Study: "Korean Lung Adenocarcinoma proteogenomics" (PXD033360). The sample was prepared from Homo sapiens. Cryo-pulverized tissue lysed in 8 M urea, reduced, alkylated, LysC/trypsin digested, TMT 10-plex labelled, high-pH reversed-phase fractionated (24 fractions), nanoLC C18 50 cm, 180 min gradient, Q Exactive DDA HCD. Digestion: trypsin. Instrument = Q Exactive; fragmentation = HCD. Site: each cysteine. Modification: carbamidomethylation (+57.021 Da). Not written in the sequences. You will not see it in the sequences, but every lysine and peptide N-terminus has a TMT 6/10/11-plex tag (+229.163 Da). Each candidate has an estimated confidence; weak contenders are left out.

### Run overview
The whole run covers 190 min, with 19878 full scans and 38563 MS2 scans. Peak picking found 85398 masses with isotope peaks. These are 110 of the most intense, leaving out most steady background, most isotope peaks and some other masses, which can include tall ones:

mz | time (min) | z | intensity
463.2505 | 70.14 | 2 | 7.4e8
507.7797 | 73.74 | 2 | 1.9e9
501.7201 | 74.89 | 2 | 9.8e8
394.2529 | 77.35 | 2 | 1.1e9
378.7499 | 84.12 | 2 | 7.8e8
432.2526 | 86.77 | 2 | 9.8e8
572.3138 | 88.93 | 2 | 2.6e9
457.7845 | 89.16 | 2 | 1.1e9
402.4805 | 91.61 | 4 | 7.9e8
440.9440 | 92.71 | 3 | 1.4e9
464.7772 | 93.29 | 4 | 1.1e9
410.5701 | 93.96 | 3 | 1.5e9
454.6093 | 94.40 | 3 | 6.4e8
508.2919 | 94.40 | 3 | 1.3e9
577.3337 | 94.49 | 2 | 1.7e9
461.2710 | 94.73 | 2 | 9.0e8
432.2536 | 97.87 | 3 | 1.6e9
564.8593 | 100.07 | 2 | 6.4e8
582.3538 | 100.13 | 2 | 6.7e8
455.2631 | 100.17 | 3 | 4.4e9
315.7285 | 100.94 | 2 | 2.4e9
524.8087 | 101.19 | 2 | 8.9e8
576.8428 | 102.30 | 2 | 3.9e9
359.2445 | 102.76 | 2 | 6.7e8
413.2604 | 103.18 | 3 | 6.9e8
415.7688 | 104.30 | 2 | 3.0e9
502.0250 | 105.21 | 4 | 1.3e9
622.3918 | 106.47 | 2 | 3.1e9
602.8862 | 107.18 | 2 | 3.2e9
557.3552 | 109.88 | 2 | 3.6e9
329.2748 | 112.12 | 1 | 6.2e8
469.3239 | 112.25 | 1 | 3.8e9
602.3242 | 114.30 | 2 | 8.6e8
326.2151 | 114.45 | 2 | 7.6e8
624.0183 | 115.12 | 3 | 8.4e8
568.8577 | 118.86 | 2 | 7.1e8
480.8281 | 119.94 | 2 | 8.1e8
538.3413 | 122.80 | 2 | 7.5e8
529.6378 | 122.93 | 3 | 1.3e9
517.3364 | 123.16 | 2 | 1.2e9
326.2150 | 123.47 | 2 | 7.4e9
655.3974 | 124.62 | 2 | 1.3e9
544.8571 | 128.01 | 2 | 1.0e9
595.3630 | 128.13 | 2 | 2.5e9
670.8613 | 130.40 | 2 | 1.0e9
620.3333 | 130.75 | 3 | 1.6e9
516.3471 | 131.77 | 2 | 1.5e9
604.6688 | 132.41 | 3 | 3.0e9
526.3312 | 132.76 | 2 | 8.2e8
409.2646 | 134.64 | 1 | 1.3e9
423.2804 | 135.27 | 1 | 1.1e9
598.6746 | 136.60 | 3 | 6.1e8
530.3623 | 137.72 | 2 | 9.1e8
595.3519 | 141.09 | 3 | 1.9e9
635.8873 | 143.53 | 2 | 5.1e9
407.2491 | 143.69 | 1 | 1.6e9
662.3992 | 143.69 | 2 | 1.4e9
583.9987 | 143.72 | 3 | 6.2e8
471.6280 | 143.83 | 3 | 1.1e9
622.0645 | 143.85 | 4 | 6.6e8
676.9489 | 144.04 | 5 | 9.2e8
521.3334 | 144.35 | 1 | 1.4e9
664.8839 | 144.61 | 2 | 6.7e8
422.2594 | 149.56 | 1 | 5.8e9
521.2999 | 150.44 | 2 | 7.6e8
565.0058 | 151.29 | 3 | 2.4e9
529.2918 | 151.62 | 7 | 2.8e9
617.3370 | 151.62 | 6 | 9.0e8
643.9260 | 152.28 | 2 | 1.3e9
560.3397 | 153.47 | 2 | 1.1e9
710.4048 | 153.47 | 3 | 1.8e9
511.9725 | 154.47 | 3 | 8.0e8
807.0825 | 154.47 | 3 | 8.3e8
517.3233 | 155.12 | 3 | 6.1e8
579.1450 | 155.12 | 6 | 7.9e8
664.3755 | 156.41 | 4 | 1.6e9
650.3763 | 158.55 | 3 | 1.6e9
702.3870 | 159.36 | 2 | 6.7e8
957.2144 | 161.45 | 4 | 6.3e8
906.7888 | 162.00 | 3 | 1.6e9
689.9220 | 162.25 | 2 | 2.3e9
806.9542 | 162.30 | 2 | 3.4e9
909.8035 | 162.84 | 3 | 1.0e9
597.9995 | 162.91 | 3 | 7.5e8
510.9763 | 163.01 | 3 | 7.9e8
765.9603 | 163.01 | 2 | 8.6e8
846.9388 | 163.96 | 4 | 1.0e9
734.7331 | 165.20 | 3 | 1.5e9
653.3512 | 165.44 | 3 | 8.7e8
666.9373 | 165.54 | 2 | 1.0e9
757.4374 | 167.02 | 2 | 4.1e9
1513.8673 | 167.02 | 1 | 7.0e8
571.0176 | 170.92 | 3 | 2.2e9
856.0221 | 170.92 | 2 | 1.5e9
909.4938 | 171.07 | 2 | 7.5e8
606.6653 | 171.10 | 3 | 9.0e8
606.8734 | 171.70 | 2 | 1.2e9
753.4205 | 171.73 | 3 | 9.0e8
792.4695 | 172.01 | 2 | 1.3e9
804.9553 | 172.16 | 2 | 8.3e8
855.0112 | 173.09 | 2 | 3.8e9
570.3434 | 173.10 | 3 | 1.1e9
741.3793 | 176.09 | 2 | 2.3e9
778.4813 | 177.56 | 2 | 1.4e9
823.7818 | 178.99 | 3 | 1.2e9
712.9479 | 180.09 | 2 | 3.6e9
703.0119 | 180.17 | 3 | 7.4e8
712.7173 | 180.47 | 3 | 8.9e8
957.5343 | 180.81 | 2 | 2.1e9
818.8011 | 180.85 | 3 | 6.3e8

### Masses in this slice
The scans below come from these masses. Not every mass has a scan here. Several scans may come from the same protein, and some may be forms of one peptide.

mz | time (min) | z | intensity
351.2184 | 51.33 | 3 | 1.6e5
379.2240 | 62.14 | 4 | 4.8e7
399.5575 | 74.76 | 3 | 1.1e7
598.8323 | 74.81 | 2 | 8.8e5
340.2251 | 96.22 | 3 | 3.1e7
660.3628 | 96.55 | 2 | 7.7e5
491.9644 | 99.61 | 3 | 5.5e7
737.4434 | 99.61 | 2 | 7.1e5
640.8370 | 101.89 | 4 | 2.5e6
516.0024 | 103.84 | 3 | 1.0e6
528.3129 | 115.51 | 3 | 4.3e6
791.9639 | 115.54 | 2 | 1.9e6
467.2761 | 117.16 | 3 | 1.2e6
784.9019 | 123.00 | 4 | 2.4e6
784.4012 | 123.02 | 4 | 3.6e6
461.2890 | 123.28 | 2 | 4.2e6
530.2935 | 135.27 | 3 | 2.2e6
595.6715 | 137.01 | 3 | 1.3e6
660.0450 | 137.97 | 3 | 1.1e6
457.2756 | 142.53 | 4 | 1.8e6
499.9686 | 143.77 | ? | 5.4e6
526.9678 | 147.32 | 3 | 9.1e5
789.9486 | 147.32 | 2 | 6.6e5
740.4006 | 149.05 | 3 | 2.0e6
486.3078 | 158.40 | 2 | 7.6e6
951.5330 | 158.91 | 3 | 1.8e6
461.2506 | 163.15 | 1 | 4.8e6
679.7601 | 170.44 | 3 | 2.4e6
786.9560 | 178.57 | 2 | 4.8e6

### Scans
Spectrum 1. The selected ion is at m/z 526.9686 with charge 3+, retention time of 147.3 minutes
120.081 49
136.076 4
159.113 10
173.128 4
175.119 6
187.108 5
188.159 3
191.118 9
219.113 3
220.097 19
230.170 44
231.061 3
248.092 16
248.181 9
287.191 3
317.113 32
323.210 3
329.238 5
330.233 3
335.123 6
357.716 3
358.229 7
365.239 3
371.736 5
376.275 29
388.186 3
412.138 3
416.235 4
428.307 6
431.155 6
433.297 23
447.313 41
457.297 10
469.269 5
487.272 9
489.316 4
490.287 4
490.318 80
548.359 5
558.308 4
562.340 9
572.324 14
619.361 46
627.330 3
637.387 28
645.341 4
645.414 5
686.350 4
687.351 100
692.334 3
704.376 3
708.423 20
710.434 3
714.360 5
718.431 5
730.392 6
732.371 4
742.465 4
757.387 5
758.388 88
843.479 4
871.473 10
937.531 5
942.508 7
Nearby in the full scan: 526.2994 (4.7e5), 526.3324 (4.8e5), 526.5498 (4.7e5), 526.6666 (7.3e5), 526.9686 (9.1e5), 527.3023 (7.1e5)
Call: GAVDDAIAFGGK, 0.99
Peak labels: 120.081 is immonium F, 191.118 is AF-CO internal, 219.113 is AF internal, 230.170 is intact tag, 231.061 is DD internal, 287.191 is b1, 330.233 is a2, 358.229 is b2, 376.275 is y1, 433.297 is y2, 457.297 is b3, 490.318 is y3, 572.324 is b4, 637.387 is y4, 687.351 is b5, 708.423 is y5, 730.392 is a6, 758.388 is b6, 843.479 is a7, 871.473 is b7, 942.508 is b8

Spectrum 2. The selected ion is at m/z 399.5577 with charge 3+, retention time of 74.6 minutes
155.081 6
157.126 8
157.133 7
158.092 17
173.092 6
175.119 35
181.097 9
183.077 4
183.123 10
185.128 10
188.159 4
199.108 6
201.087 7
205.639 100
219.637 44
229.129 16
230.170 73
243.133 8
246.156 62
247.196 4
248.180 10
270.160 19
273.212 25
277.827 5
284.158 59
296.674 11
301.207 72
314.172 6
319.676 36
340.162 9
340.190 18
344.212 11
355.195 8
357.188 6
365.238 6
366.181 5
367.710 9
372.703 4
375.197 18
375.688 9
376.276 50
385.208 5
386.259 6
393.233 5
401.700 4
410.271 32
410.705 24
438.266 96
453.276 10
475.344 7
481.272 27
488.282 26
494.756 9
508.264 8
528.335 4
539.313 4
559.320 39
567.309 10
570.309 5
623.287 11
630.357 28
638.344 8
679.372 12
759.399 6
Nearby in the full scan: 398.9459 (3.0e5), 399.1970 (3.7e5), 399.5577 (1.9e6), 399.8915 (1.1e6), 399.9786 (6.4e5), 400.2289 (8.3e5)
Call: AHEAALEAR, 0.99
Peak labels: 157.133 is AL-CO internal, 158.092 is y1-NH3, 173.092 is EA-CO internal, 175.119 is y1, 183.077 is EA-H2O internal, 185.128 is AL internal, 201.087 is EA internal, 219.637 is b2(2+), 229.129 is y2-NH3, 230.170 is intact tag, 243.133 is LE internal, 246.156 is y2, 273.212 is a1, 284.158 is b3(2+), 301.207 is b1, 314.172 is ALE internal, 319.676 is b4(2+), 355.195 is b5(2+), 357.188 is y3-H2O, 375.197 is y3, 385.208 is EAAL internal, 410.271 is a2, 438.266 is b2, 488.282 is y4, 539.313 is a3, 559.320 is y5, 567.309 is b3, 630.357 is y6, 638.344 is b4, 759.399 is y7

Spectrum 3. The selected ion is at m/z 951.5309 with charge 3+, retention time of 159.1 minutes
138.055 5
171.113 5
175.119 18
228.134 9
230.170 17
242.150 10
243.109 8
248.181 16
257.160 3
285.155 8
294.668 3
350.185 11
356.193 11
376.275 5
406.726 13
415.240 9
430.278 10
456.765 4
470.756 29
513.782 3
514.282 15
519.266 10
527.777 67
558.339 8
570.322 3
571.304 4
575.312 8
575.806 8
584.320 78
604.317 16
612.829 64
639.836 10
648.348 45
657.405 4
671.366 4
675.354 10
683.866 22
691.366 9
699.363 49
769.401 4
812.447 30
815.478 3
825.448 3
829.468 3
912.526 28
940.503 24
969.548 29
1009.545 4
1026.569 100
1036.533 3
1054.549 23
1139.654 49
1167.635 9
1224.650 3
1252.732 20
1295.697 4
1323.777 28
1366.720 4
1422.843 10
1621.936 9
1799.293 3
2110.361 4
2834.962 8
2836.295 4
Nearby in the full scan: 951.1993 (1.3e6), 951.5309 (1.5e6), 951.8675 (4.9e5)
Call: GM[+15.9949]GSGQLQNLGAAVAILGGPGTVQGVVR, 0.90
Peak labels: 175.119 is y1, 228.134 is LGG internal, 230.170 is intact tag, 242.150 is LGA internal, 257.160 is y2-NH3, 285.155 is NLG internal, 356.193 is LQN internal, 430.278 is y4, 456.765 is y9(2+), 514.282 is b4-CH4SO, 558.339 is y5, 571.304 is b5-CH4SO, 657.405 is y6, 699.363 is b6-CH4SO, 812.447 is b7-CH4SO, 815.478 is y8, 912.526 is y9, 940.503 is b8-CH4SO, 969.548 is y10, 1009.545 is y11-NH3, 1026.569 is y11, 1054.549 is b9-CH4SO, 1139.654 is y12, 1167.635 is b10-CH4SO, 1224.650 is b11-CH4SO, 1252.732 is y13, 1295.697 is b12-CH4SO, 1323.777 is y14, 1366.720 is b13-CH4SO, 1422.843 is y15, 1621.936 is y18

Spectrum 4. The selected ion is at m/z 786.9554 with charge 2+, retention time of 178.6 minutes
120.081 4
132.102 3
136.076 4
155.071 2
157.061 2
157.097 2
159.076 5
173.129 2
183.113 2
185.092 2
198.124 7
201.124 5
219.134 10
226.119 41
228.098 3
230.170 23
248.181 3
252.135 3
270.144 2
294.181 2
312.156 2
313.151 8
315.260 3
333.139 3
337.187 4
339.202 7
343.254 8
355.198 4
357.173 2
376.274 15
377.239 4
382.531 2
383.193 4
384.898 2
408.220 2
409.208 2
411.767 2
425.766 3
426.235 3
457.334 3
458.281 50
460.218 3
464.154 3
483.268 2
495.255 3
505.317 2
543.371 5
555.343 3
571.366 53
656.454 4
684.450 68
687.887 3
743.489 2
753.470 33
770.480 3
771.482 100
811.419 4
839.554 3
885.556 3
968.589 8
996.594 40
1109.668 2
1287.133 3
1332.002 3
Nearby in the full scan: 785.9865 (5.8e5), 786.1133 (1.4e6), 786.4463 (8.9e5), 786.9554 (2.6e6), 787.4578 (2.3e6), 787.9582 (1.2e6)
Call: LDIISPQLSSASL, 0.99
Peak labels: 132.102 is y1, 157.097 is SP-CO internal, 159.076 is SA internal, 185.092 is SP internal, 198.124 is PQ-CO internal, 201.124 is y2-H2O, 219.134 is y2, 226.119 is PQ internal, 230.170 is intact tag, 313.151 is SPQ internal, 315.260 is a1, 333.139 is SSAS internal, 339.202 is PQL internal, 343.254 is b1, 426.235 is ISPQ internal, 458.281 is b2, 543.371 is a3, 571.366 is b3, 656.454 is a4, 684.450 is b4, 743.489 is a5, 753.470 is b5-H2O, 771.482 is b5, 996.594 is b7, 1109.668 is b8

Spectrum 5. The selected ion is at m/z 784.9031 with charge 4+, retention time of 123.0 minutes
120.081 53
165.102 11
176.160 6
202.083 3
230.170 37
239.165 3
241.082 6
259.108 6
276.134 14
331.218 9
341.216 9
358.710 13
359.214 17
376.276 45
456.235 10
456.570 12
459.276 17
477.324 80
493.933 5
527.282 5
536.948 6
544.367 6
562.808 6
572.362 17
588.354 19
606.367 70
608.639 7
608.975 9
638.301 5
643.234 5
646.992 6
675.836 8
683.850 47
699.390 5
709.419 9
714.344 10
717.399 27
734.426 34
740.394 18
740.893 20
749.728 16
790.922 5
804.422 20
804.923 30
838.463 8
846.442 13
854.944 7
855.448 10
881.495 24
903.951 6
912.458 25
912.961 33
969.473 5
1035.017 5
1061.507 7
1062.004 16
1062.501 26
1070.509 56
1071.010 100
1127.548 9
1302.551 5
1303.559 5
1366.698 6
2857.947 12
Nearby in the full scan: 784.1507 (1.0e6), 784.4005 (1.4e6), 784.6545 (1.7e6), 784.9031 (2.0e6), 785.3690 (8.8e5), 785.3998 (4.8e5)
Call: TQLHEERQDIQTDNSDIFQETK picked at isotope +3, 0.99
Peak labels: 120.081 is immonium F, 202.083 is NS internal, 230.170 is intact tag, 239.165 is y2(2+), 276.134 is FQ internal, 331.218 is b1, 358.710 is y4-H2O(2+), 359.214 is y4-H2O(2+) 13C, 376.276 is y1, 456.235 is b9(3+), 456.570 is b9(3+) 13C, 459.276 is b2, 477.324 is y2, 493.933 is b10(3+), 544.367 is a3, 572.362 is b3, 588.354 is y3-H2O, 606.367 is y3, 608.639 is b13(3+), 608.975 is b13(3+) 13C, 683.850 is b9(2+), 709.419 is b4, 717.399 is y4-NH3, 734.426 is y4, 740.394 is b10(2+), 740.893 is b10(2+) 13C, 804.422 is b11(2+), 804.923 is b11(2+) 13C, 838.463 is b5, 854.944 is b12(2+), 855.448 is b12(2+) 13C, 881.495 is y5, 903.951 is b13-NH3(2+), 912.458 is b13(2+), 912.961 is b13(2+) 13C, 969.473 is b14(2+), 1061.507 is b16-H2O(2+), 1062.004 is b16-NH3(2+), 1062.501 is b16-NH3(2+) 13C, 1070.509 is b16(2+), 1071.010 is b16(2+) 13C, 1366.698 is b9

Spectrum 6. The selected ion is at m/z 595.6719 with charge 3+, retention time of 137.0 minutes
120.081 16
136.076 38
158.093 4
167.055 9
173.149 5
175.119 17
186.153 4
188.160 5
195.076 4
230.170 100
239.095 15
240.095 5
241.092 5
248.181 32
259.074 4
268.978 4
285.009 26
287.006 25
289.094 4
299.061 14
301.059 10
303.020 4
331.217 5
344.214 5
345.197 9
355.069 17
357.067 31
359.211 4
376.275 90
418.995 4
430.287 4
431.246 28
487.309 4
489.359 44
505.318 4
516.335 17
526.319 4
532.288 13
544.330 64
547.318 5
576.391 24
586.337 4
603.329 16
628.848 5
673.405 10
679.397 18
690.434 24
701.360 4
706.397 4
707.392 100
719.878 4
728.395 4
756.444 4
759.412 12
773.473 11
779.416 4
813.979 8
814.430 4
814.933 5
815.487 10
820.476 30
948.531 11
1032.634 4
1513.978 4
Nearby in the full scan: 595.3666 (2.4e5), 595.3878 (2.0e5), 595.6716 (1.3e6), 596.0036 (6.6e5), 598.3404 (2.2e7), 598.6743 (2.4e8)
Call: NSLYLQM[+15.9949]NSLK, 0.99
Peak labels: 136.076 is immonium Y, 230.170 is intact tag, 344.214 is b1, 376.275 is y1, 431.246 is b2, 489.359 is y2, 516.335 is a3, 526.319 is b3-H2O, 544.330 is b3, 576.391 is y3, 673.405 is y4-NH3, 679.397 is a4, 690.434 is y4, 707.392 is b4, 773.473 is y5-CH4SO, 820.476 is b5, 948.531 is b6

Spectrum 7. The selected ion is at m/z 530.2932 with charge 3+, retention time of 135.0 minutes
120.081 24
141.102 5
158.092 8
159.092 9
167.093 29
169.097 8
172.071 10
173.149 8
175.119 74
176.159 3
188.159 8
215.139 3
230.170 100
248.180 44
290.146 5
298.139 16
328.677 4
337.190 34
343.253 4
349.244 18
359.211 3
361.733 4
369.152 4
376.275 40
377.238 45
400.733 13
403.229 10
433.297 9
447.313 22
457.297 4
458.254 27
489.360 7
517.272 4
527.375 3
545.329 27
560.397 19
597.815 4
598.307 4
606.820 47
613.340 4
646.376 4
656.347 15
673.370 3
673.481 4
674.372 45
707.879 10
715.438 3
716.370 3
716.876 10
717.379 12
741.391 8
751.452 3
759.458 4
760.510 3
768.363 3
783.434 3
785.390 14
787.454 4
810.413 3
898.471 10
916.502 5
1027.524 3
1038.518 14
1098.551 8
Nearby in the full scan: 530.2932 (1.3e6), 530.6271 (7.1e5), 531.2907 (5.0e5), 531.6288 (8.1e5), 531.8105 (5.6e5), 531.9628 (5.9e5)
Call: FPAELENRIDR, 0.99
Peak labels: 120.081 is immonium F, 141.102 is PA-CO internal, 158.092 is y1-NH3, 169.097 is PA internal, 175.119 is y1, 230.170 is intact tag, 290.146 is y2, 298.139 is PAE internal, 328.677 is y5-NH3(2+), 337.190 is y5(2+), 349.244 is a1, 377.238 is b1, 403.229 is y3, 458.254 is y7(2+), 545.329 is b3, 597.815 is y10-H2O(2+), 598.307 is y10-NH3(2+), 606.820 is y10(2+), 646.376 is a4, 673.370 is y5, 674.372 is b4, 707.879 is b10(2+), 759.458 is a5, 785.390 is y6-NH3, 787.454 is b5, 916.502 is b6, 1027.524 is y8-NH3, 1098.551 is y9-NH3

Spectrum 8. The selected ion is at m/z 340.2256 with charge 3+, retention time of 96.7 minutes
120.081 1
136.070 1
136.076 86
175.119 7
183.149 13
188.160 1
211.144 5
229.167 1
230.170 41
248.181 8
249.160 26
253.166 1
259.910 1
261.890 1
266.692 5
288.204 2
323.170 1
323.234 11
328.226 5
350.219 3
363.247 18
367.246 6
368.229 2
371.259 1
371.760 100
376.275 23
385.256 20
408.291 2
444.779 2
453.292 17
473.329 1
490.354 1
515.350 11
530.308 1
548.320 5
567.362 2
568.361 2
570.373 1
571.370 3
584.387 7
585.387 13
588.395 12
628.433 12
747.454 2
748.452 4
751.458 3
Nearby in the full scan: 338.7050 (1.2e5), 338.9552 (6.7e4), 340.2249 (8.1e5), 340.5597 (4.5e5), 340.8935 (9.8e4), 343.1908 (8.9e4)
Call: no confident match

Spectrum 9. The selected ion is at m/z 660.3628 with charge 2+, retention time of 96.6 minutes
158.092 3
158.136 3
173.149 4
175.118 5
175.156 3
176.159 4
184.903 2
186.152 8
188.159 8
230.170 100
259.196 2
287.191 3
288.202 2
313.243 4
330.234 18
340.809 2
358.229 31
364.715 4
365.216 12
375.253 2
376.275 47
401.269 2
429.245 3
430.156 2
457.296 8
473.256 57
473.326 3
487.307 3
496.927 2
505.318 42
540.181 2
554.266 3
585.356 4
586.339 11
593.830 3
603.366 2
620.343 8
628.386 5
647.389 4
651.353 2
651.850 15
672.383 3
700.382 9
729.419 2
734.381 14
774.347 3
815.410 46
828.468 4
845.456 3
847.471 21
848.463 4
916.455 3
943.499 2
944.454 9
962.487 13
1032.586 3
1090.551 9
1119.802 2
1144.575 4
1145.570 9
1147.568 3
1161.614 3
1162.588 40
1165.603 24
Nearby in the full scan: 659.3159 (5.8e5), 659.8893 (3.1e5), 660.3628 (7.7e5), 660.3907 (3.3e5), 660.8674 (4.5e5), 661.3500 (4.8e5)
Call: QDLNDEK, 0.95; or QDINDEK, 0.05
The I/L forms fit the peaks equally well.
Peak labels, taking the likeliest candidate: 230.170 is intact tag, 330.234 is a1, 358.229 is b1, 376.275 is y1, 473.256 is b2, 487.307 is y2-H2O, 505.318 is y2, 586.339 is b3, 620.343 is y3, 651.353 is precursor-H2O(2+), 651.850 is precursor-NH3(2+), 672.383 is a4, 700.382 is b4, 734.381 is y4, 815.410 is b5, 847.471 is y5, 916.455 is a6, 944.454 is b6

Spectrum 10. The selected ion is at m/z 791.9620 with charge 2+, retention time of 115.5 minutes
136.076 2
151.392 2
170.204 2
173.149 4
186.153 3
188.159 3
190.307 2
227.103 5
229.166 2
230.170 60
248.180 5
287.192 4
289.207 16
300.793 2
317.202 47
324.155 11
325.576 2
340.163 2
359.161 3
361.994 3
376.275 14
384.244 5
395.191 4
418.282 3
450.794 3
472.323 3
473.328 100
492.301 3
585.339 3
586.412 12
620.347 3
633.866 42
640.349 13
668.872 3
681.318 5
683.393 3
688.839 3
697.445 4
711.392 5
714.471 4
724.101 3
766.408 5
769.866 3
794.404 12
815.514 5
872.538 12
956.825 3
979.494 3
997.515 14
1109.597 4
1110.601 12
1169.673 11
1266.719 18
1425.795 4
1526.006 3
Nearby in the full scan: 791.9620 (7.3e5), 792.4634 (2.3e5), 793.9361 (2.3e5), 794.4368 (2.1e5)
Call: SPPEAGTQLPK, 0.99
Peak labels: 227.103 is PE internal, 230.170 is intact tag, 289.207 is a1, 317.202 is b1, 324.155 is PPE internal, 376.275 is y1, 395.191 is PPEA internal, 473.328 is y2, 585.339 is y9(2+), 586.412 is y3, 633.866 is y10(2+), 640.349 is b4, 683.393 is a5, 697.445 is y4-NH3, 711.392 is b5, 714.471 is y4, 815.514 is y5, 872.538 is y6, 997.515 is b8, 1110.601 is b9, 1169.673 is y9, 1266.719 is y10

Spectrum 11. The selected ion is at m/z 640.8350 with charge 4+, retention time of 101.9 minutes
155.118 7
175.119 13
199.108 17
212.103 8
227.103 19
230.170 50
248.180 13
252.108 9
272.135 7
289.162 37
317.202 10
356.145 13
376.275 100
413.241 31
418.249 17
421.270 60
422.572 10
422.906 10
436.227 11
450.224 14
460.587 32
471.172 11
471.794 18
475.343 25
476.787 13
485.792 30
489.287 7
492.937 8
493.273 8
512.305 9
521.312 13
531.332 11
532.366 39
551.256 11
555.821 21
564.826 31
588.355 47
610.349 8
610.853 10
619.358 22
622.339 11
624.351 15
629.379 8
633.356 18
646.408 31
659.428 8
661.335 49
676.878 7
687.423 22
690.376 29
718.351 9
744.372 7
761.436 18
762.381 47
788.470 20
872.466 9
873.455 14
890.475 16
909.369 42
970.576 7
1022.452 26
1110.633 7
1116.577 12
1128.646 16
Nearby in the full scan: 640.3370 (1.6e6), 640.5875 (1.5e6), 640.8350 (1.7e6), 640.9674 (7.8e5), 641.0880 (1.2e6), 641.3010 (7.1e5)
Call: STIGVM[+15.9949]VTASHNPEEDNGVK picked at isotope +1, 0.95
Peak labels: 230.170 is intact tag, 317.202 is b1, 356.145 is PEE internal, 376.275 is y1, 418.249 is b2, 471.172 is PEED internal, 475.343 is y2, 531.332 is b3, 532.366 is y3, 588.355 is b4, 629.379 is y4-NH3, 646.408 is y4, 659.428 is a5, 687.423 is b5, 761.436 is y5, 872.466 is y6-H2O, 873.455 is y6-NH3, 890.475 is y6, 970.576 is b8-CH4SO, 1116.577 is y8, 1128.646 is b10-CH4SO

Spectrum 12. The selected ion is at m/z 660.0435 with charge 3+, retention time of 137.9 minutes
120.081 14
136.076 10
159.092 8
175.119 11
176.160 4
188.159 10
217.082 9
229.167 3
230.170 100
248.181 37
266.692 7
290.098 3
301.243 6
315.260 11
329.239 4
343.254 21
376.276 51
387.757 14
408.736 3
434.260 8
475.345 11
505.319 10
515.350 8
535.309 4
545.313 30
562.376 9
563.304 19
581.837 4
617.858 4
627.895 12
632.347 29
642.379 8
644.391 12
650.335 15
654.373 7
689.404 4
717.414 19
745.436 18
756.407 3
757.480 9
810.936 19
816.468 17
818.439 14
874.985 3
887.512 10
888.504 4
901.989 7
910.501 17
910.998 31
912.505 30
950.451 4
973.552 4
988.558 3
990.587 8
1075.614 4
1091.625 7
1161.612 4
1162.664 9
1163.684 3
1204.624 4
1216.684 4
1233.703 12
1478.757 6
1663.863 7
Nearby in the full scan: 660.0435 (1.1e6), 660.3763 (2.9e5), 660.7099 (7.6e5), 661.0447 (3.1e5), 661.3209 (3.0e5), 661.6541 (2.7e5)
Call: LSDSIAATSELERK, 0.99
Peak labels: 217.082 is SE internal, 230.170 is intact tag, 266.692 is y2(2+), 290.098 is SDS internal, 315.260 is a1, 343.254 is b1, 376.276 is y1, 387.757 is y4(2+), 515.350 is y2-NH3, 545.313 is b3, 581.837 is y8(2+), 632.347 is b4, 644.391 is y3-NH3, 654.373 is precursor-NH3(3+), 717.414 is y11(2+), 745.436 is b5, 757.480 is y4-NH3, 816.468 is b6, 818.439 is y13(2+), 887.512 is b7, 973.552 is y6-NH3, 988.558 is b8, 990.587 is y6, 1091.625 is y7, 1162.664 is y8, 1204.624 is b10, 1216.684 is y9-NH3, 1233.703 is y9

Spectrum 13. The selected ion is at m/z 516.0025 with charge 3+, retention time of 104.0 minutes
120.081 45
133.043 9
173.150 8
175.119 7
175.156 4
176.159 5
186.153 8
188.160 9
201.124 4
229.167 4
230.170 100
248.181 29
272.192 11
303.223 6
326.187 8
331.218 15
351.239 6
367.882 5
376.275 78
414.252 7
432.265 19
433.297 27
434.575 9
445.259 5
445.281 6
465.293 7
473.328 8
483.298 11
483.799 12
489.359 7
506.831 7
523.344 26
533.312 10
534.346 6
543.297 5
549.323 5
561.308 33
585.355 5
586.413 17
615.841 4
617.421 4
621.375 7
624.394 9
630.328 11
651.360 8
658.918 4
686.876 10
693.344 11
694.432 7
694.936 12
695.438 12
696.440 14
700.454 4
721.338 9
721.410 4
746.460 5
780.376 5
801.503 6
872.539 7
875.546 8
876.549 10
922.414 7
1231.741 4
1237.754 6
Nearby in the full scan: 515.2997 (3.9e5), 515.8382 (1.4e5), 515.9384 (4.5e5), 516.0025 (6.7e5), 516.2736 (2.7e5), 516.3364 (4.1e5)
Call: NKVEQLK, 0.90
Peak labels: 230.170 is intact tag, 351.239 is b2(2+), 376.275 is y1, 465.293 is b4(2+), 489.359 is y2, 617.421 is y3, 746.460 is y4

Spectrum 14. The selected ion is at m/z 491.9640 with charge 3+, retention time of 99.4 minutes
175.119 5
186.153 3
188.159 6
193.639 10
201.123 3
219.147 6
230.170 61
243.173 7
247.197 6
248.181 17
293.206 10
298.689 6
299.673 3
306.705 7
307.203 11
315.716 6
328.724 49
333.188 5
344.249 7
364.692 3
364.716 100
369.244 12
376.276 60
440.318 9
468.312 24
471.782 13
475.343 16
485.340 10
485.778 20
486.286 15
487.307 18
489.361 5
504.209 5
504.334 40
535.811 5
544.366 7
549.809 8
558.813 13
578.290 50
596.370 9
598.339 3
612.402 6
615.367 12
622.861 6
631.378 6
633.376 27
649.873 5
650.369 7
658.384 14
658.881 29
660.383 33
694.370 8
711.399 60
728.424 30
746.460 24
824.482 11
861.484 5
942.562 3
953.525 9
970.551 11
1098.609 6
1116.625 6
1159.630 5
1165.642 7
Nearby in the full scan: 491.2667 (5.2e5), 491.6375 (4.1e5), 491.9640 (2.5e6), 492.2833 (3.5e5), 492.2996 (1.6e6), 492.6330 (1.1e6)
Call: RVQDLEQK, 0.99
Peak labels: 193.639 is b1(2+), 230.170 is intact tag, 243.173 is b2(2+), 298.689 is b3-NH3(2+), 307.203 is b3(2+), 364.716 is b4(2+), 376.276 is y1, 468.312 is b2-NH3, 485.340 is b2, 485.778 is b6(2+), 486.286 is precursor-NH3(3+), 487.307 is y2-NH3, 504.334 is y2, 549.809 is b7(2+), 596.370 is b3-NH3, 615.367 is y3-H2O, 633.376 is y3, 711.399 is b4-NH3, 728.424 is b4, 746.460 is y4, 824.482 is b5-NH3, 861.484 is y5, 942.562 is a6, 953.525 is b6-NH3, 970.551 is b6, 1098.609 is b7

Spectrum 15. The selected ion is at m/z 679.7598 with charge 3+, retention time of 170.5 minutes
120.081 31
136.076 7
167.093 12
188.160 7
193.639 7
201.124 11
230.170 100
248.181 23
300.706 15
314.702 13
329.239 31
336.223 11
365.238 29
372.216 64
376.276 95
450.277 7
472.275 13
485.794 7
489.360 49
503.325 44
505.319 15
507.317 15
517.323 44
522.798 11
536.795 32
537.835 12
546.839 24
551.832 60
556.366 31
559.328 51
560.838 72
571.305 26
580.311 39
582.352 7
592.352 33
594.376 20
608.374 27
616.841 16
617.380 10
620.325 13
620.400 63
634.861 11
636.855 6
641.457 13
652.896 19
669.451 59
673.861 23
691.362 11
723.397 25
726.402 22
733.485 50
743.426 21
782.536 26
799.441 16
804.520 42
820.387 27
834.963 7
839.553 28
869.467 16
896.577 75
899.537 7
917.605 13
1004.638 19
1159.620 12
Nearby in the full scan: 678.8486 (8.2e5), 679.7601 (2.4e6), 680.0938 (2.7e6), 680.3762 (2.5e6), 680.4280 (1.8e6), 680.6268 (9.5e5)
Call: VLGGLLGGHSLAIMLK, 0.99
Peak labels: 201.124 is SL internal, 230.170 is intact tag, 329.239 is b1, 376.276 is y1, 489.360 is y2, 517.323 is b9(2+), 551.832 is b10-H2O(2+), 556.366 is b4, 560.838 is b10(2+), 608.374 is b11-H2O(2+), 617.380 is b11(2+), 620.400 is y3, 641.457 is a5, 652.896 is b12(2+), 669.451 is b5, 733.485 is y4, 782.536 is b6, 804.520 is y5, 839.553 is b7, 896.577 is b8, 917.605 is y6, 1004.638 is y7

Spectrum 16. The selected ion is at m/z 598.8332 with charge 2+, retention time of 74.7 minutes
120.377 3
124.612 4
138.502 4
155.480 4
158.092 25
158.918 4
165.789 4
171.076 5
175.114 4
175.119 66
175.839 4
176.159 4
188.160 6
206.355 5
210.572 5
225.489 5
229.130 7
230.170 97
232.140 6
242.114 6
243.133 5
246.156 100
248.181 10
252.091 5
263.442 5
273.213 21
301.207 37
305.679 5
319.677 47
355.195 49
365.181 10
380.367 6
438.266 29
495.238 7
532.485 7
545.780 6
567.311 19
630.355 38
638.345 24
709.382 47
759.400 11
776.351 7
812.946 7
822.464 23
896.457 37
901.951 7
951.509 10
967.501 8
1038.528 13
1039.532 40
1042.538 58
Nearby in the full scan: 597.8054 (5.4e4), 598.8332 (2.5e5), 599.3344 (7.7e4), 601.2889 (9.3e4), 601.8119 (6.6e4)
Same neutral mass as scan 2, at another charge and at about the same time. Shared peaks include scan 2's b3, b4, b4(2+), b5(2+), y1, y2, y6 and y7.
Call: AHEAALEAR, 0.99
Peak labels: 158.092 is y1-NH3, 175.119 is y1, 229.130 is y2-NH3, 230.170 is intact tag, 243.133 is LE internal, 246.156 is y2, 273.213 is a1, 301.207 is b1, 319.677 is b4(2+), 355.195 is b5(2+), 438.266 is b2, 567.311 is b3, 630.355 is y6, 638.345 is b4, 709.382 is b5, 759.400 is y7, 822.464 is b6, 896.457 is y8, 951.509 is b7

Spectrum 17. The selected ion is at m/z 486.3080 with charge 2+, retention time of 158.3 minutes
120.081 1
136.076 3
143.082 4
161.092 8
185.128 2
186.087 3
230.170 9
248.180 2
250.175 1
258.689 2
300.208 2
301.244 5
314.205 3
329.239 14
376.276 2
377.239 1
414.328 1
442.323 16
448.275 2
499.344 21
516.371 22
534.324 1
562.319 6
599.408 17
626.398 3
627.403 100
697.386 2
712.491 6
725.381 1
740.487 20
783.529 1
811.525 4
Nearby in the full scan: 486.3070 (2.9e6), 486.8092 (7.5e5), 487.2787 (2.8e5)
Call: VLGQLAAA, 0.99
Peak labels: 143.082 is y2-H2O, 161.092 is y2, 185.128 is LA internal, 186.087 is GQ internal, 230.170 is intact tag, 301.244 is a1, 329.239 is b1, 414.328 is a2, 442.323 is b2, 499.344 is b3, 599.408 is a4, 627.403 is b4, 712.491 is a5, 740.487 is b5, 783.529 is a6, 811.525 is b6

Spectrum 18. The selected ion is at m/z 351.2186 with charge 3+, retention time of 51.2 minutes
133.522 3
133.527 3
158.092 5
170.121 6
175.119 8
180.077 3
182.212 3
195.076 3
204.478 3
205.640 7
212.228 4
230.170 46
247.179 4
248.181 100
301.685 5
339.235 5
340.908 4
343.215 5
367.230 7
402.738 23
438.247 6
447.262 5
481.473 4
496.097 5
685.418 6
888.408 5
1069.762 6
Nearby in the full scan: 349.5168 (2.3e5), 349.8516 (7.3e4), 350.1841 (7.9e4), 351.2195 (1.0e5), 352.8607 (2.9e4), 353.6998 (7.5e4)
Call: unassigned

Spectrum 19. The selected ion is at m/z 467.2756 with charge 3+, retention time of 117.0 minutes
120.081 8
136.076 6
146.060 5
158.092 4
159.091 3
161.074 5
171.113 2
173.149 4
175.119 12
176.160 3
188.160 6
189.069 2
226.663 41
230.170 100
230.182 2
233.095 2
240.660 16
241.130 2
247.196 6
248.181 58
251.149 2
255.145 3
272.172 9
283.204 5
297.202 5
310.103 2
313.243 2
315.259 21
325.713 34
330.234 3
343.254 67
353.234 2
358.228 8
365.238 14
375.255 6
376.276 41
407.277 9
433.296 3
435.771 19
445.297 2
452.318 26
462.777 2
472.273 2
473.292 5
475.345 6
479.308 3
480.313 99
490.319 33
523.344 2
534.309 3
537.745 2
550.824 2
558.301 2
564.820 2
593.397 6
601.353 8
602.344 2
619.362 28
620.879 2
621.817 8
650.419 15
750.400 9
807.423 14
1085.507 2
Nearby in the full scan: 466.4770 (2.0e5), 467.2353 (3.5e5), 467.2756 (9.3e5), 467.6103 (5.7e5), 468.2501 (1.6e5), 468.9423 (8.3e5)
Call: LHIGMENK, 0.99
Peak labels: 161.074 is GM-CO internal, 171.113 is IG internal, 189.069 is GM internal, 230.170 is intact tag, 240.660 is b2(2+), 251.149 is HI internal, 297.202 is b3(2+), 315.259 is a1, 325.713 is b4(2+), 343.254 is b1, 376.276 is y1, 452.318 is a2, 473.292 is y2-NH3, 480.313 is b2, 490.319 is y2, 593.397 is b3, 601.353 is y3-H2O, 619.362 is y3, 650.419 is b4, 750.400 is y4, 807.423 is y5

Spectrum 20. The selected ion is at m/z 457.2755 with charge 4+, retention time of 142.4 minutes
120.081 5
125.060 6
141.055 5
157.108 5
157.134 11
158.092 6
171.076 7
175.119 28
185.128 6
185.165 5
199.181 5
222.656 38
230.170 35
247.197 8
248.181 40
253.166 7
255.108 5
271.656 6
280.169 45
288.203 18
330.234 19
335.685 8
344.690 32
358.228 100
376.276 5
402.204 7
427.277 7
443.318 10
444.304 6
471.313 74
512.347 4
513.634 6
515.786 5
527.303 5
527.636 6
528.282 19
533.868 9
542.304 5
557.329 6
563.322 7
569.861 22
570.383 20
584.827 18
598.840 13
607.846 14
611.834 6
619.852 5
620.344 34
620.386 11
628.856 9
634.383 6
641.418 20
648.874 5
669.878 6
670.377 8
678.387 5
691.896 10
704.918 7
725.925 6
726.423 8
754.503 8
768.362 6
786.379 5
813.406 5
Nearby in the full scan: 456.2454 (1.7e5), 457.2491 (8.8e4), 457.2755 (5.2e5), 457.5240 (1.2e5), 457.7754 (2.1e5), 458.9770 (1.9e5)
Call: QLVALLRDEDRLR, 0.99
Peak labels: 157.108 is y1-H2O, 157.134 is AL-CO internal, 158.092 is y1-NH3, 175.119 is y1, 185.128 is AL internal, 222.656 is y3(2+), 230.170 is intact tag, 271.656 is y4-NH3(2+), 280.169 is y4(2+), 288.203 is y2, 330.234 is a1, 335.685 is y5-H2O(2+), 344.690 is y5(2+), 358.228 is b1, 402.204 is y6(2+), 427.277 is y3-NH3, 443.318 is a2, 444.304 is y3, 471.313 is b2, 512.347 is b7(2+), 513.634 is b11(3+), 528.282 is y8-NH3(2+), 542.304 is y4-NH3, 569.861 is b8(2+), 570.383 is b3, 584.827 is y9-NH3(2+), 619.852 is y10-H2O(2+), 620.344 is y10-NH3(2+), 628.856 is y10(2+), 634.383 is b9(2+), 641.418 is b4, 669.878 is y11-NH3(2+), 670.377 is y11-NH3(2+) 13C, 678.387 is y11(2+), 691.896 is b10(2+), 725.925 is y12-H2O(2+), 726.423 is y12-NH3(2+), 754.503 is b5, 786.379 is y6-NH3

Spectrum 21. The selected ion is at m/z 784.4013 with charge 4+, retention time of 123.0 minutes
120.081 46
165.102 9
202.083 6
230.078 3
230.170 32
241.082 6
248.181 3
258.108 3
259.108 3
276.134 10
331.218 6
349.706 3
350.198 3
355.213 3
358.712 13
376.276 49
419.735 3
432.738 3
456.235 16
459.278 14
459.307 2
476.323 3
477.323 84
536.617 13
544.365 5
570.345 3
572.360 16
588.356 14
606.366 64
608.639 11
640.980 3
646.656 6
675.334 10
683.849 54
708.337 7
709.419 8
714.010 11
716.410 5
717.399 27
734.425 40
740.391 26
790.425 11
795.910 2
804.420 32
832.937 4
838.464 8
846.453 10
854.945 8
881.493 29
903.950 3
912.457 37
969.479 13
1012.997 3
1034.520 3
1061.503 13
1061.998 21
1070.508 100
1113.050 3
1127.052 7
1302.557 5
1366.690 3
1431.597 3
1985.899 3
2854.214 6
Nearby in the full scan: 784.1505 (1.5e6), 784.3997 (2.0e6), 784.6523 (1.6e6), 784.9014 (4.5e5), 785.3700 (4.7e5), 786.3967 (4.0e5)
Call: TQLHEERQDIQTDNSDIFQETK picked at isotope +1, 0.99
Peak labels: 120.081 is immonium F, 202.083 is NS internal, 230.078 is DN internal, 230.170 is intact tag, 258.108 is QE internal, 276.134 is FQ internal, 331.218 is b1, 355.213 is b4(2+), 358.712 is y4-H2O(2+), 376.276 is y1, 419.735 is b5(2+), 432.738 is y5-NH3(2+), 456.235 is b9(3+), 459.278 is b2, 477.323 is y2, 536.617 is b11(3+), 544.365 is a3, 572.360 is b3, 588.356 is y3-H2O, 606.366 is y3, 608.639 is b13(3+), 646.656 is b14(3+), 675.334 is b9-NH3(2+), 683.849 is b9(2+), 709.419 is b4, 714.010 is b16(3+), 716.410 is y4-H2O, 717.399 is y4-NH3, 734.425 is y4, 740.391 is b10(2+), 795.910 is b11-NH3(2+), 804.420 is b11(2+), 838.464 is b5, 854.945 is b12(2+), 881.493 is y5, 903.950 is b13-NH3(2+), 912.457 is b13(2+), 969.479 is b14(2+), 1012.997 is b15(2+), 1061.503 is b16-H2O(2+), 1061.998 is b16-NH3(2+), 1070.508 is b16(2+), 1127.052 is b17(2+), 1366.690 is b9

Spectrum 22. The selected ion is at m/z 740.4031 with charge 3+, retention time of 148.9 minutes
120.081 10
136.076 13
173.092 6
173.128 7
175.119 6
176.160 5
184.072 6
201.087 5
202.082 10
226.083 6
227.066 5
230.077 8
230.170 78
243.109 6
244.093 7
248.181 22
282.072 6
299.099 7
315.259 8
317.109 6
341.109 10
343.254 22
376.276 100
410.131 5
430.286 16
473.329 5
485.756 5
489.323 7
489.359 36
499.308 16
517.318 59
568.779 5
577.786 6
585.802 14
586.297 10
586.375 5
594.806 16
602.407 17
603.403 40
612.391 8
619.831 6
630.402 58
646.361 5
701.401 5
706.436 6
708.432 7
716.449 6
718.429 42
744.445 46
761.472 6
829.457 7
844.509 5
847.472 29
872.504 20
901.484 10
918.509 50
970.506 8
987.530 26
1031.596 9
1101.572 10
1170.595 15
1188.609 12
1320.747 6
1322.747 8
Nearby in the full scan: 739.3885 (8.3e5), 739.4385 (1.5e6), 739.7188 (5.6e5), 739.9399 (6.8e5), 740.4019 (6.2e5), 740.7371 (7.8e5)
Call: LSSLNQDNSLAEDNLK, 0.99
Peak labels: 173.092 is AE-CO internal, 184.072 is NS-H2O internal, 201.087 is AE internal, 202.082 is NS internal, 230.077 is DN internal, 230.170 is intact tag, 243.109 is NQ internal, 244.093 is QD internal, 299.099 is DNS-H2O internal, 315.259 is a1, 317.109 is DNS internal, 343.254 is b1, 376.276 is y1, 430.286 is b2, 489.323 is a3, 489.359 is y2, 499.308 is b3-H2O, 517.318 is b3, 586.375 is y3-NH3, 602.407 is a4, 603.403 is y3, 612.391 is b4-H2O, 630.402 is b4, 701.401 is y4-NH3, 716.449 is a5, 718.429 is y4, 744.445 is b5, 829.457 is y5-H2O, 844.509 is a6, 847.472 is y5, 872.504 is b6, 901.484 is y6-NH3, 918.509 is y6, 970.506 is b7-NH3, 987.530 is b7, 1031.596 is y7, 1101.572 is b8, 1170.595 is b9-H2O, 1188.609 is b9

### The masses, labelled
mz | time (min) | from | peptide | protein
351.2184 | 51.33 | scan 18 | unknown | -
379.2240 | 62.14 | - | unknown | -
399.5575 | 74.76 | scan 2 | AHEAALEAR | ERC1
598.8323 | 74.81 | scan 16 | AHEAALEAR | ERC1
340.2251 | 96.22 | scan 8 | unknown | -
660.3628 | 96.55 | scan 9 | QDLNDEK | TRIP11 (or a close relative)
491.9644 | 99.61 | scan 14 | RVQDLEQK | STAT3
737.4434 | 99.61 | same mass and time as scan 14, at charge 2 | RVQDLEQK | STAT3
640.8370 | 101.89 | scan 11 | STIGVM[+15.9949]VTASHNPEEDNGVK picked at isotope +1 | PGM3
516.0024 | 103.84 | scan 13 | NKVEQLK | ERC1
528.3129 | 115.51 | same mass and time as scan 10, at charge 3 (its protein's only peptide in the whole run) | SPPEAGTQLPK | GPR107 (rests on one peptide)
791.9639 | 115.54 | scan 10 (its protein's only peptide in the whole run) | SPPEAGTQLPK | GPR107 (rests on one peptide)
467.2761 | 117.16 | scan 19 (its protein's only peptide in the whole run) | LHIGMENK | MYO5A (rests on one peptide)
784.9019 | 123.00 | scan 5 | TQLHEERQDIQTDNSDIFQETK picked at isotope +3 | TRIP11
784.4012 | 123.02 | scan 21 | TQLHEERQDIQTDNSDIFQETK picked at isotope +1 | TRIP11
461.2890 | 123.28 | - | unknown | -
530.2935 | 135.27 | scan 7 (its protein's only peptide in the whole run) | FPAELENRIDR | GOLGA7 (rests on one peptide)
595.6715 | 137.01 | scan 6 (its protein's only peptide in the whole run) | NSLYLQM[+15.9949]NSLK | IGHV3-72 (rests on one peptide)
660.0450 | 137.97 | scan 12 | LSDSIAATSELERK | TRIP11
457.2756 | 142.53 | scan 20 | QLVALLRDEDRLR | EPN1
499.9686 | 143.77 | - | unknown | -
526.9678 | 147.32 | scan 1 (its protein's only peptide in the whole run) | GAVDDAIAFGGK | PEAK1 (rests on one peptide)
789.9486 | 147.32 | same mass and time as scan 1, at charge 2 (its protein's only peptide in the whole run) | GAVDDAIAFGGK | PEAK1 (rests on one peptide)
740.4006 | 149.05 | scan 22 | LSSLNQDNSLAEDNLK | TRIP11
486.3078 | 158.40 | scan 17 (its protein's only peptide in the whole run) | VLGQLAAA | BCAR1 (rests on one peptide)
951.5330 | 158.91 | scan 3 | GM[+15.9949]GSGQLQNLGAAVAILGGPGTVQGVVR | CCS
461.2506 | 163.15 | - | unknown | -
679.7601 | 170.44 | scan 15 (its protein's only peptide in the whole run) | VLGGLLGGHSLAIMLK | EDEM3 (rests on one peptide)
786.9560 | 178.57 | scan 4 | LDIISPQLSSASL | TRIP11

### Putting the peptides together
- Scans 2, 13 and 16: 2 peptides of ELKS/Rab6-interacting/CAST family member 1 (ERC1, Q8IUD2). These scans cover residues 438-444 and 720-728 of its 1116 residues.
- Scans 4, 5, 9, 12, 21 and 22: 5 peptides of Thyroid receptor-interacting protein 11 (TRIP11, Q15643). These scans cover residues 404-419, 534-540, 977-998, 1309-1321 and 1373-1386 of its 1979 residues. 1 of the peptides could also come from a close relative.